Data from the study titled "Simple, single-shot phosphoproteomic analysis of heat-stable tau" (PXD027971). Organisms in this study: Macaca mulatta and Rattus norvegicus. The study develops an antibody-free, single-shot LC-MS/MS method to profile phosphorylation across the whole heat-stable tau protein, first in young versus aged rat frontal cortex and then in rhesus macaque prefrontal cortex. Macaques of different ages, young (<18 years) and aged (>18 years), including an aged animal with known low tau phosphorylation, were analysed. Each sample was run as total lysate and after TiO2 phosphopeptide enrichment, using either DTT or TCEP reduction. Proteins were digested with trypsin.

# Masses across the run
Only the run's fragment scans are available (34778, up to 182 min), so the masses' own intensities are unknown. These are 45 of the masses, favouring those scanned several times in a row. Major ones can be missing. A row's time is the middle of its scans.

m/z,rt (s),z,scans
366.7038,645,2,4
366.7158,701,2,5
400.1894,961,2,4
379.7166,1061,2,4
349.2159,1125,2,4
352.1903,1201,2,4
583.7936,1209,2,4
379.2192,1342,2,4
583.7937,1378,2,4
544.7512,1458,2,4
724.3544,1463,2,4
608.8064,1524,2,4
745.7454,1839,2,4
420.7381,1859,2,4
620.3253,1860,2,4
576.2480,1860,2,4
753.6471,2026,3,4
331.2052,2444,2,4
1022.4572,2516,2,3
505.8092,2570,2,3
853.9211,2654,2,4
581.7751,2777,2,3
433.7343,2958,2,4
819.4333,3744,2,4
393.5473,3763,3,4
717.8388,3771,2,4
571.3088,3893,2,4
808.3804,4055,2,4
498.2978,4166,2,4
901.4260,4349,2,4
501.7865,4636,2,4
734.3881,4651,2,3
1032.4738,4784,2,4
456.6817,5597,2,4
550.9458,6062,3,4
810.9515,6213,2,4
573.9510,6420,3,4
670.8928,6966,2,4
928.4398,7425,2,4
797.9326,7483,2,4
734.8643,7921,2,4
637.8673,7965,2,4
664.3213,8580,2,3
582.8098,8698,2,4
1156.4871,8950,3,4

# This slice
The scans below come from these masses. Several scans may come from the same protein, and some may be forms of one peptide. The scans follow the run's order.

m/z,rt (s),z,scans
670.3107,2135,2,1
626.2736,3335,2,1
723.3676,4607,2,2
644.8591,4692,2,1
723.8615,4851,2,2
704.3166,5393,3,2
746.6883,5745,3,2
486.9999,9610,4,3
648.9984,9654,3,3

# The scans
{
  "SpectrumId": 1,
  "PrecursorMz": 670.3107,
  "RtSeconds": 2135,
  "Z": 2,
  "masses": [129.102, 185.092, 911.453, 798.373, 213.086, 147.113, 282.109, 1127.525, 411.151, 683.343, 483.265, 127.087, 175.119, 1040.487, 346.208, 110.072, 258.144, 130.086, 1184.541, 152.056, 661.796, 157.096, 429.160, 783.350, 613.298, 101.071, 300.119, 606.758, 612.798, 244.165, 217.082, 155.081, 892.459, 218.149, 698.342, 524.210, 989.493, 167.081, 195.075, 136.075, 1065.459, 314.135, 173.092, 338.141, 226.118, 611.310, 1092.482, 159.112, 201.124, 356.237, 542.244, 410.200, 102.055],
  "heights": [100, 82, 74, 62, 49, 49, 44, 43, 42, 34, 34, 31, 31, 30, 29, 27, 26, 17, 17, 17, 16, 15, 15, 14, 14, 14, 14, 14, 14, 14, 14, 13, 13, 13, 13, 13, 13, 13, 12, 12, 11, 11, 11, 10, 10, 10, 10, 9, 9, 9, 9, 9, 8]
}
Identified fragments:
* 147.113 = y1
* 346.208 = y3
* 483.265 = y4
* 683.343 = y6
* 798.373 = y7
* 911.453 = y8
* 1040.487 = y9
* 1127.525 = y10
* 612.798 = y11²⁺
* 213.086 = b2
* 300.119 = b3
* 429.160 = b4
* 542.244 = b5
* 1065.459 = b10
* 129.102 = y1-H2O
* 130.086 = y1-NH3
* 258.144 = y2-NH3
* 195.075 = b2-H2O
* 282.109 = b3-H2O
* 411.151 = b4-H2O
* 185.092 = a2
* 661.796 = precursor-NH3²⁺
* 217.082 = internal-SE
* 314.135 = internal-PSE
* 101.071 = imm(Q)
* 102.055 = imm(E)
* 110.072 = imm(H)
* 613.298 = y11²⁺ M+1
Best candidate: DPSELDAEHAQK (very strong, 99%)
Protein: Dystrobrevin binding protein 1 (DTNBP1, A0A5F8AH31)

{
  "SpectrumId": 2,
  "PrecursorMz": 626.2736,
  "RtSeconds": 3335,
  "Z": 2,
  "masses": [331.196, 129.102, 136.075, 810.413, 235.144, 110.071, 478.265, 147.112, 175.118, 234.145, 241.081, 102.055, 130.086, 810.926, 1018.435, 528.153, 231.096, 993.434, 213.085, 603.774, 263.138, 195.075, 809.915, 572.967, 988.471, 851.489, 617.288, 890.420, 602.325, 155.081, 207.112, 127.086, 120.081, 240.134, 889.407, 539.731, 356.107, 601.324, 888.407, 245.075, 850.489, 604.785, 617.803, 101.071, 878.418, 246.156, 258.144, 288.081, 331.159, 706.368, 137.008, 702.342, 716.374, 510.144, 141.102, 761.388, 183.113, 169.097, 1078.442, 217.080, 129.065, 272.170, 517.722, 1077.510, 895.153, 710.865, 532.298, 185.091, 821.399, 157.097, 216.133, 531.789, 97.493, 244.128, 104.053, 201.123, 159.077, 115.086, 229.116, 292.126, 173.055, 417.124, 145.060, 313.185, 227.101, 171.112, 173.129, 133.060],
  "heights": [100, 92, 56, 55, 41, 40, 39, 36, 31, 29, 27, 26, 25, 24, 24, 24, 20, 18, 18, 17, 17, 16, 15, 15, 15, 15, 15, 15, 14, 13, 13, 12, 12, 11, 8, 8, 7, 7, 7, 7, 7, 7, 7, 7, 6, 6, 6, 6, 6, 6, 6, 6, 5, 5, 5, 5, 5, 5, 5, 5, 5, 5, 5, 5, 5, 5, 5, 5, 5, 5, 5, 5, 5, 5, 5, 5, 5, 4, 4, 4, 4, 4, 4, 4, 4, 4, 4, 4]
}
Identified fragments:
* 147.112 = y1
* 234.145 = y2
* 331.196 = y3
* 478.265 = y4
* 706.368 = y6
* 821.399 = y7
* 878.418 = y8
* 993.434 = y9
* 129.102 = y1-H2O
* 130.086 = y1-NH3
* 216.133 = y2-H2O
* 313.185 = y3-H2O
* 241.081 = b2-H2O
* 356.107 = b3-H2O
* 528.153 = b5-H2O
* 102.055 = a1
* 231.096 = a2
* 288.081 = internal-DGD
* 417.124 = internal-EDGD
* 120.081 = imm(F)
Best candidate: EEDGDEVFPSK (very strong, 99%)
Protein: RCSD domain containing 1 (RCSD1, F7E4L3)

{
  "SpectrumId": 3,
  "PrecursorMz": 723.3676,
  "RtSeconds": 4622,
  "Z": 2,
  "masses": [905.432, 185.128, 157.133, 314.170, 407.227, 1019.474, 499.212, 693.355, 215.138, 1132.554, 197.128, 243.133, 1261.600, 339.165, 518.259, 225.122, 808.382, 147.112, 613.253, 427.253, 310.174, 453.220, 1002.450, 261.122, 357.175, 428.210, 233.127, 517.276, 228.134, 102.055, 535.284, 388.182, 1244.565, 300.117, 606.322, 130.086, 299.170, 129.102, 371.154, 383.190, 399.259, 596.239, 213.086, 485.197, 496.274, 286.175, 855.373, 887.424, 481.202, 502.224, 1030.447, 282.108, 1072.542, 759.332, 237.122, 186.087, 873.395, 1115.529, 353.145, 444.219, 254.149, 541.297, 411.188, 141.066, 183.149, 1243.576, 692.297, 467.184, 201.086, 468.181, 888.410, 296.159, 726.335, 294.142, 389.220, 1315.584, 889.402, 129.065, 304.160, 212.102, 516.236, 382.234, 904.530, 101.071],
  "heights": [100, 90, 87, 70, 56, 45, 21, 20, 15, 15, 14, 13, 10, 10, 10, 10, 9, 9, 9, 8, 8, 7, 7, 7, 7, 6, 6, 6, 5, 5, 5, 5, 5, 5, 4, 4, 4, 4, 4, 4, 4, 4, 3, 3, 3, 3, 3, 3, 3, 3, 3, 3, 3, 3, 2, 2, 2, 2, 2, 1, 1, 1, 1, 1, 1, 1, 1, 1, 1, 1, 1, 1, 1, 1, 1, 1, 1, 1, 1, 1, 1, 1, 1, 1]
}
Identified fragments:
* 147.112 = y1
* 310.174 = y2
* 407.227 = y3
* 535.284 = y4
* 606.322 = y5
* 693.355 = y6
* 808.382 = y7
* 905.432 = y8
* 453.220 = y8²⁺
* 1019.474 = y9
* 1132.554 = y10
* 1261.600 = y11
* 185.128 = b2
* 314.170 = b3
* 427.253 = b4
* 541.297 = b5
* 129.102 = y1-H2O
* 130.086 = y1-NH3
* 389.220 = y3-H2O
* 517.276 = y4-H2O
* 518.259 = y4-NH3
* 887.424 = y8-H2O
* 888.410 = y8-NH3
* 444.219 = y8-H2O²⁺
* 1002.450 = y9-NH3
* 1115.529 = y10-NH3
* 1244.565 = y11-NH3
* 296.159 = b3-H2O
* 157.133 = a2
* 286.175 = a3
* 399.259 = a4
* 212.102 = internal-NP
* 213.086 = internal-PD
* 215.138 = internal-IE-CO
* 225.122 = internal-IE-H2O
* 228.134 = internal-IN
* 233.127 = internal-PY-CO
* 243.133 = internal-IE
* 261.122 = internal-PY
* 282.108 = internal-PDS-H2O
* 300.117 = internal-PDS
* 339.165 = internal-EIN-H2O
* 357.175 = internal-EIN
* 371.154 = internal-PDSA
* 499.212 = internal-PDSAQ
* 101.071 = imm(Q)
* 102.055 = imm(E)
Best candidate: AIEINPDSAQPYK (very strong, 99%)
Protein: STI1 domain-containing protein (EGK_03075, G7N3X8)

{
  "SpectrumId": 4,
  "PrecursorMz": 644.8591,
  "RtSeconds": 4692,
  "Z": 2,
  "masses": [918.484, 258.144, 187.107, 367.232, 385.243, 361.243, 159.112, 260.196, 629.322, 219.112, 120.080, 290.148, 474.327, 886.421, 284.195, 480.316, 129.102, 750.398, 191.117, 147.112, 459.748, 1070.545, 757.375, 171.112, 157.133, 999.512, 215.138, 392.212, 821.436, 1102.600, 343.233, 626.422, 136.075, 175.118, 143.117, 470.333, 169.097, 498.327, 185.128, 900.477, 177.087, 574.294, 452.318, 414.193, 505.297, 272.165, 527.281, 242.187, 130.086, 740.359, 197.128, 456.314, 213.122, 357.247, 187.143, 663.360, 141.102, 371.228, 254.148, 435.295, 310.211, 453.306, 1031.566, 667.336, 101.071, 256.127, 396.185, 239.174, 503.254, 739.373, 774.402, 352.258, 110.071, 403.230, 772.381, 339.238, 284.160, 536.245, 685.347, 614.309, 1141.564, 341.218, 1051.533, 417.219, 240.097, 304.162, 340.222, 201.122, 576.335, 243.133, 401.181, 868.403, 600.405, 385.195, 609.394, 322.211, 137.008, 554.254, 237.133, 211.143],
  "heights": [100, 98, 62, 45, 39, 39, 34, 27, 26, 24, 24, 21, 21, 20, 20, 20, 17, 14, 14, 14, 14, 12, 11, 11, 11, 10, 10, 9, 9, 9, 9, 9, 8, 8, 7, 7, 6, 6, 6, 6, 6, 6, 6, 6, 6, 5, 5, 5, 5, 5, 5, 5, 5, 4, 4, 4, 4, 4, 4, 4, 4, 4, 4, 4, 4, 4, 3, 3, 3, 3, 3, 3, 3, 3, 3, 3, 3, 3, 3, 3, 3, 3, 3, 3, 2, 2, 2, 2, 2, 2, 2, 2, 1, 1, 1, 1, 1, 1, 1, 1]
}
Identified fragments:
* 147.112 = y1
* 392.212 = y4
* 505.297 = y5
* 576.335 = y6
* 663.360 = y7
* 750.398 = y8
* 821.436 = y9
* 918.484 = y10
* 459.748 = y10²⁺
* 1031.566 = y11
* 1102.600 = y12
* 187.107 = b2
* 258.144 = b3
* 371.228 = b4
* 129.102 = y1-H2O
* 130.086 = y1-NH3
* 900.477 = y10-H2O
* 169.097 = b2-H2O
* 159.112 = a2
* 343.233 = a4
* 256.127 = internal-PAS
* 284.195 = internal-VAL
* 527.281 = internal-PASSAL
Best candidate: SVALPASSALSASK (very strong, 99%)
Protein: G protein-coupled receptor 158 (GPR158, F7H1N3)
Likely co-fragmented peptide: FAALEQPEVER/2 at m/z 644.83, with y1 175.118, b2 219.112, b3 290.148, y2 304.162, b4 403.230, y5 629.322, b8 886.421, y8 999.512, y9 1070.545

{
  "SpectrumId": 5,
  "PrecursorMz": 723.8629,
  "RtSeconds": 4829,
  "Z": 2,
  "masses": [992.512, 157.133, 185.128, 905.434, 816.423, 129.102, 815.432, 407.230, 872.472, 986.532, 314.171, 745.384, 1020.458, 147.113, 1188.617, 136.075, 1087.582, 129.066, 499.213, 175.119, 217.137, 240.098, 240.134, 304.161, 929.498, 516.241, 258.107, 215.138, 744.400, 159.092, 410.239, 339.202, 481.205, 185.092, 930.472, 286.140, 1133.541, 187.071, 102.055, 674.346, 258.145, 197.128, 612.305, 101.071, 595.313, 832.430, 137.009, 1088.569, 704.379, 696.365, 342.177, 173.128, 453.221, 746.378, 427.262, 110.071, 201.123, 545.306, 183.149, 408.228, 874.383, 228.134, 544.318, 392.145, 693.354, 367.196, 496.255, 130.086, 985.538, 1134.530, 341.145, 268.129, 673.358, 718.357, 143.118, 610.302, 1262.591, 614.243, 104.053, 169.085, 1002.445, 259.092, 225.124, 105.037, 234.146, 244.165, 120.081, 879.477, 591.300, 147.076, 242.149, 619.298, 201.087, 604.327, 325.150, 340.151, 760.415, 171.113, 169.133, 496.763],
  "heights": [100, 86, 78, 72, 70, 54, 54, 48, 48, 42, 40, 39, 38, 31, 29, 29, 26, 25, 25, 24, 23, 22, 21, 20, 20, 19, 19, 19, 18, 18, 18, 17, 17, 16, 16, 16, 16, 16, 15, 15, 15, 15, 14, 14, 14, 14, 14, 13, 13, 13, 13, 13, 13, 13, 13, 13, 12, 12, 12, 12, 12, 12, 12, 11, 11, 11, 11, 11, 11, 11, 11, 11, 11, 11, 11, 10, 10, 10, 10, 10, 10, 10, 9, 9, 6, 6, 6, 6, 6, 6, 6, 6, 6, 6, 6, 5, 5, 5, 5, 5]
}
Against scan 3, the neutral mass is about 0.99 Da heavier. Shared peaks include scan 3's b2, b3, y1, y3, y6, y8 and y8²⁺. Shifted by that mass: scan 3's y9 to 1020.458, y10 to 1133.541, y11 to 1262.591.
Identified fragments:
* 147.113 = y1
* 407.230 = y3
* 693.354 = y6
* 905.434 = y8
* 453.221 = y8²⁺
* 1020.458 = y9
* 1133.541 = y10
* 1262.591 = y11
* 185.128 = b2
* 314.171 = b3
* 129.102 = y1-H2O
* 130.086 = y1-NH3
* 1002.445 = y9-H2O
* 157.133 = a2
* 499.213 = internal-PDSAQ
* 101.071 = imm(Q)
* 102.055 = imm(E)
* 136.075 = imm(Y)
Best candidate: AIEIN(+0.98)PDSAQPYK (very strong, 99%)
Protein: STI1 domain-containing protein (EGK_03075, G7N3X8)

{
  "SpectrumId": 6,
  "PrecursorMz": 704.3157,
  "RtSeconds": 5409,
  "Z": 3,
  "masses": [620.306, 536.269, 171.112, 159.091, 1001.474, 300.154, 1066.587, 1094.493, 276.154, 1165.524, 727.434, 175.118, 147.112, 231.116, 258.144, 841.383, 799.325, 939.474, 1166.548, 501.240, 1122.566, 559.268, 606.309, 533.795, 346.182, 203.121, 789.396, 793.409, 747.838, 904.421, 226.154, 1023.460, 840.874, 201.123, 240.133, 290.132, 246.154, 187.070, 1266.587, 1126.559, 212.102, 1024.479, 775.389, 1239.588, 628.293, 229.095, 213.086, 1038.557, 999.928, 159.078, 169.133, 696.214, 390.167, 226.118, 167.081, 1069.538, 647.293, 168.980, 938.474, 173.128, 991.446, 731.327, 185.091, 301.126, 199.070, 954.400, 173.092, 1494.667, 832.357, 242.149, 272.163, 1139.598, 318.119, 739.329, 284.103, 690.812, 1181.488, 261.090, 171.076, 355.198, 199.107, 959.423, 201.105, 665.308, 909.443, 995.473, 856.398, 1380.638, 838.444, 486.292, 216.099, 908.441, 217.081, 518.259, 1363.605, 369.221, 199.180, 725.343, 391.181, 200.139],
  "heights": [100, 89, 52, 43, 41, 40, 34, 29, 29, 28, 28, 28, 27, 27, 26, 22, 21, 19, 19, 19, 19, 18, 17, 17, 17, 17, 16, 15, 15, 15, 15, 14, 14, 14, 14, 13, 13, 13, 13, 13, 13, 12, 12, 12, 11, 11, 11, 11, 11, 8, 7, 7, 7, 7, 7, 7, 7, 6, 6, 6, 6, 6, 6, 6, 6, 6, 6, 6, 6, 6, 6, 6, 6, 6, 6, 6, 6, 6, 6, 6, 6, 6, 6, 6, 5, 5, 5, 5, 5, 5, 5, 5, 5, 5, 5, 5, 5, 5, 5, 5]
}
Identified fragments:
* 147.112 = y1
* 276.154 = y2
* 536.269 = y4
* 665.308 = y5
* 793.409 = y6
* 908.441 = y7
* 1023.460 = y8
* 1094.493 = y9
* 1165.524 = y10
* 1266.587 = y11
* 1380.638 = y12
* 690.812 = y12²⁺
* 1494.667 = y13
* 747.838 = y13²⁺
* 840.874 = y14²⁺
* 171.112 = b2
* 300.154 = b3
* 258.144 = y2-H2O
* 518.259 = y4-H2O
* 647.293 = y5-H2O
* 775.389 = y6-H2O
* 1363.605 = y12-NH3
* 739.329 = y13-NH3²⁺
* 832.357 = y14-NH3²⁺
* 272.163 = a3
* 355.198 = internal-KQ(+0.98)P
* 390.167 = internal-Q(+0.98)PY
* 159.091 = imm(W)
* 841.383 = y14²⁺ M+1
* 909.443 = y7 M+1
Best candidate: LGEMWNNTAADDKQ(+0.98)PYEK (very strong, 99%)
Protein: High mobility group protein B1 (Hmgb1, P63159, Rattus norvegicus)

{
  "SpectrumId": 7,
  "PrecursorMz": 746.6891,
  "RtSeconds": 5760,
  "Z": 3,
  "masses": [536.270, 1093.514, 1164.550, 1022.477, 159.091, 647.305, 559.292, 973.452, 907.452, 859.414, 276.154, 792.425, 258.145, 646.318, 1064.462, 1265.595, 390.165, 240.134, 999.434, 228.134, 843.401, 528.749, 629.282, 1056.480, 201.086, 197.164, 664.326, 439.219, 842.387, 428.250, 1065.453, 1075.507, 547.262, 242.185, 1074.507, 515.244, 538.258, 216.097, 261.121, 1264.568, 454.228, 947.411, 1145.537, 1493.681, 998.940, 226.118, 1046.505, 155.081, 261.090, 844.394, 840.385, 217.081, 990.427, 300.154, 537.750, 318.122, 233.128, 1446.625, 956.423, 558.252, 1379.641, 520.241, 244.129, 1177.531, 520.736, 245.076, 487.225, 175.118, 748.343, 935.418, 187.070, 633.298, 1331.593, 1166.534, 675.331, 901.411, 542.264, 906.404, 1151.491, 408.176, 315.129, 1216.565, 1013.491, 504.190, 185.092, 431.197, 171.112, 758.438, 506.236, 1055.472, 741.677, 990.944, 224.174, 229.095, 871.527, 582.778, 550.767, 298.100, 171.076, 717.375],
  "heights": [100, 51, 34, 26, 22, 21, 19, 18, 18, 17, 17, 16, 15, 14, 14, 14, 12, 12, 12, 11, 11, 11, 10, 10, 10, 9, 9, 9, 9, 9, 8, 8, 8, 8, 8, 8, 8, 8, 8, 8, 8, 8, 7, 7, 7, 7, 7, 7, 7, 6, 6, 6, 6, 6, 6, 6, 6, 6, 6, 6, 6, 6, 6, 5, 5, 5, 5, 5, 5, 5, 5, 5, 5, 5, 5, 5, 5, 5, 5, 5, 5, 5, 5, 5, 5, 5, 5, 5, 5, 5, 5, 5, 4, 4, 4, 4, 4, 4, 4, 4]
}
Relative to scan 6, this peptide measures about 127.12 Da heavier. Shared peaks include scan 6's y2 and y4. Shifted by that mass: scan 6's y5 to 792.425 (y6 here).
Identified fragments:
* 276.154 = y2
* 439.219 = y3
* 536.270 = y4
* 664.326 = y5
* 792.425 = y6
* 907.452 = y7
* 454.228 = y7²⁺
* 1022.477 = y8
* 1093.514 = y9
* 547.262 = y9²⁺
* 1164.550 = y10
* 582.778 = y10²⁺
* 1265.595 = y11
* 633.298 = y11²⁺
* 1379.641 = y12
* 1493.681 = y13
* 840.385 = y14²⁺
* 998.940 = y17²⁺
* 1055.472 = y18²⁺
* 242.185 = b2
* 428.250 = b4
* 559.292 = b5
* 859.414 = b7
* 973.452 = b8
* 487.225 = b8²⁺
* 1074.507 = b9
* 537.750 = b9²⁺
* 1145.537 = b10
* 1216.565 = b11
* 1331.593 = b12
* 1446.625 = b13
* 258.145 = y2-H2O
* 646.318 = y5-H2O
* 647.305 = y5-NH3
* 1075.507 = y9-H2O
* 538.258 = y9-H2O²⁺
* 990.427 = y17-NH3²⁺
* 224.174 = b2-H2O
* 542.264 = b5-NH3
* 842.387 = b7-NH3
* 956.423 = b8-NH3
* 1056.480 = b9-H2O
* 528.749 = b9-H2O²⁺
* 1046.505 = a9
* 171.112 = internal-LG
* 187.070 = internal-GE
* 216.097 = internal-NT
* 226.118 = internal-QP
* 229.095 = internal-NN
* 233.128 = internal-PY-CO
* 244.129 = internal-DK
* 261.090 = internal-EM
* 261.121 = internal-PY
* 300.154 = internal-LGE
* 390.165 = internal-PYE
* 431.197 = internal-LGEM
* 504.190 = internal-GEMW
* 159.091 = imm(W)
* 999.434 = y17²⁺ M+1
Best candidate: KLGEMWNNTAADDKQPYEK (very strong, 99%)
Protein: High mobility group protein B1 (Hmgb1, P63159, Rattus norvegicus)

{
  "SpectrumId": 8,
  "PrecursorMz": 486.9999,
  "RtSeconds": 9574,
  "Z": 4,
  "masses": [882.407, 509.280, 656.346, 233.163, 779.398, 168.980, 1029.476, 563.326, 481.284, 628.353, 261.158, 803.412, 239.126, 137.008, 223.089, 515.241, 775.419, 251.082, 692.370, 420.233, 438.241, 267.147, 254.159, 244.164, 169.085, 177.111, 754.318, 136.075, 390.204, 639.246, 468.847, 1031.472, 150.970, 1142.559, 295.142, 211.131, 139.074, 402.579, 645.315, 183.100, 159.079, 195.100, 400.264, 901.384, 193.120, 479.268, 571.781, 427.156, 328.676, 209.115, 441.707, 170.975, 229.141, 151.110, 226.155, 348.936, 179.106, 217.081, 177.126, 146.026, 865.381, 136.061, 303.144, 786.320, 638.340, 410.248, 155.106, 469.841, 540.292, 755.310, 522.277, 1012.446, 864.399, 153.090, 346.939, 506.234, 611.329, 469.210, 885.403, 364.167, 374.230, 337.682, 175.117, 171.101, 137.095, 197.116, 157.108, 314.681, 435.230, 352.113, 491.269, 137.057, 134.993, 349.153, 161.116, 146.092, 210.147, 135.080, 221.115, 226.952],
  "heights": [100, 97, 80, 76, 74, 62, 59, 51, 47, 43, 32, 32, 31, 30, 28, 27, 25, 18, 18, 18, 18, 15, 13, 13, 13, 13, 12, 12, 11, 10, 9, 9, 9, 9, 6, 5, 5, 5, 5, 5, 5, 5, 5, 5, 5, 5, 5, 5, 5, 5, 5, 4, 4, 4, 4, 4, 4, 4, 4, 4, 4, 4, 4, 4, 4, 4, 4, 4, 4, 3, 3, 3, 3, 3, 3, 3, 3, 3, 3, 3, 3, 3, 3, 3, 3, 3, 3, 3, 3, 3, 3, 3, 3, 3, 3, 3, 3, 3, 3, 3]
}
Identified fragments:
* 244.164 = y2
* 400.264 = y3
* 563.326 = y4
* 692.370 = y5
* 779.398 = y6
* 390.204 = y6²⁺
* 882.407 = y7
* 441.707 = y7²⁺
* 1029.476 = y8
* 515.241 = y8²⁺
* 1142.559 = y9
* 571.781 = y9²⁺
* 645.315 = y10²⁺
* 254.159 = b2
* 438.241 = b4
* 509.280 = b5
* 656.346 = b6
* 328.676 = b6²⁺
* 803.412 = b7
* 226.155 = y2-H2O
* 337.682 = y5-H2O²⁺
* 864.399 = y7-H2O
* 865.381 = y7-NH3
* 1012.446 = y8-NH3
* 506.234 = y8-H2O²⁺
* 420.233 = b4-H2O
* 491.269 = b5-H2O
* 638.340 = b6-H2O
* 410.248 = a4
* 481.284 = a5
* 628.353 = a6
* 775.419 = a7
* 217.081 = internal-SE
* 223.089 = internal-FC-CO
* 233.163 = internal-FL-CO
* 251.082 = internal-FC
* 261.158 = internal-FL
* 267.147 = internal-FF-CO
* 295.142 = internal-FF
* 364.167 = internal-LFC
* 136.075 = imm(Y)
Best candidate: RPPSAFFLFCSEYRPK (very strong, 99%)
Protein: High mobility group protein B1 (Hmgb1, P63159, Rattus norvegicus)

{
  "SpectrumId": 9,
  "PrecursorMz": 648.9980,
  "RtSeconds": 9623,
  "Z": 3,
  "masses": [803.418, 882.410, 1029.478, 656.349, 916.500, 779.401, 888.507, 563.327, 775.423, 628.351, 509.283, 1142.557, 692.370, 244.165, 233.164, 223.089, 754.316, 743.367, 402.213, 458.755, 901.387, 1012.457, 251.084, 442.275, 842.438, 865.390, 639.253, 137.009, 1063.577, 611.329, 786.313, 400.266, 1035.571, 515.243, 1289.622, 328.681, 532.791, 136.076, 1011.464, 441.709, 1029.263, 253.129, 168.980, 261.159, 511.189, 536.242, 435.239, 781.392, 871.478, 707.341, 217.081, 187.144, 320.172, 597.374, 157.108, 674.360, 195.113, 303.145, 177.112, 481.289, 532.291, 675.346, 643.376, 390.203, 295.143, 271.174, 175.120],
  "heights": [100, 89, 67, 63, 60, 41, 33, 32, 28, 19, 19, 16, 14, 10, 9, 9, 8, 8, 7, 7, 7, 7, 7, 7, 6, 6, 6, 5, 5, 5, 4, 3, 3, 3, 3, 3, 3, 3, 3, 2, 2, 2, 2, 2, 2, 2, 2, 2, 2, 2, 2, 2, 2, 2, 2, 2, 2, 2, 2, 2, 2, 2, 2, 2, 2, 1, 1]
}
The same neutral mass as scan 8, at another charge. The peaks in common include scan 8's y5, y6, y6²⁺, y7, y7²⁺, y8, y8²⁺ and y9.
Identified fragments:
* 244.165 = y2
* 400.266 = y3
* 563.327 = y4
* 692.370 = y5
* 779.401 = y6
* 390.203 = y6²⁺
* 882.410 = y7
* 441.709 = y7²⁺
* 1029.478 = y8
* 515.243 = y8²⁺
* 1142.557 = y9
* 1289.622 = y10
* 509.283 = b5
* 656.349 = b6
* 328.681 = b6²⁺
* 803.418 = b7
* 402.213 = b7²⁺
* 916.500 = b8
* 458.755 = b8²⁺
* 1063.577 = b9
* 532.291 = b9²⁺
* 674.360 = y5-H2O
* 675.346 = y5-NH3
* 865.390 = y7-NH3
* 1011.464 = y8-H2O
* 1012.457 = y8-NH3
* 481.289 = a5
* 628.351 = a6
* 775.423 = a7
* 888.507 = a8
* 1035.571 = a9
* 195.113 = internal-PP
* 217.081 = internal-SE
* 223.089 = internal-FC-CO
* 233.164 = internal-FL-CO
* 251.084 = internal-FC
* 261.159 = internal-FL
* 295.143 = internal-FF
* 320.172 = internal-YR
* 536.242 = internal-SEYR
* 136.076 = imm(Y)
Best candidate: RPPSAFFLFCSEYRPK (very strong, 99%)
Protein: High mobility group protein B1 (Hmgb1, P63159, Rattus norvegicus)

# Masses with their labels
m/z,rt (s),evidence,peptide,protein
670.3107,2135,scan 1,DPSELDAEHAQK,DTNBP1
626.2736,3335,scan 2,EEDGDEVFPSK,RCSD1
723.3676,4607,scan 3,AIEINPDSAQPYK,STI1 domain-containing protein (G7N3X8)
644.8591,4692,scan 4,SVALPASSALSASK,GPR158
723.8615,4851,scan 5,AIEIN(+0.98)PDSAQPYK,STI1 domain-containing protein (G7N3X8)
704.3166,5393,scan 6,LGEMWNNTAADDKQ(+0.98)PYEK,Hmgb1
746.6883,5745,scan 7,KLGEMWNNTAADDKQPYEK,Hmgb1
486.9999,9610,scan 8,RPPSAFFLFCSEYRPK,Hmgb1
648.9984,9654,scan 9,RPPSAFFLFCSEYRPK,Hmgb1

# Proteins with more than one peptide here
- Scans 6, 7, 8 and 9: 3 peptides of High mobility group protein B1 (Hmgb1, P63159, Rattus norvegicus). These scans cover residues 97-112 and 128-146 of its 215 residues.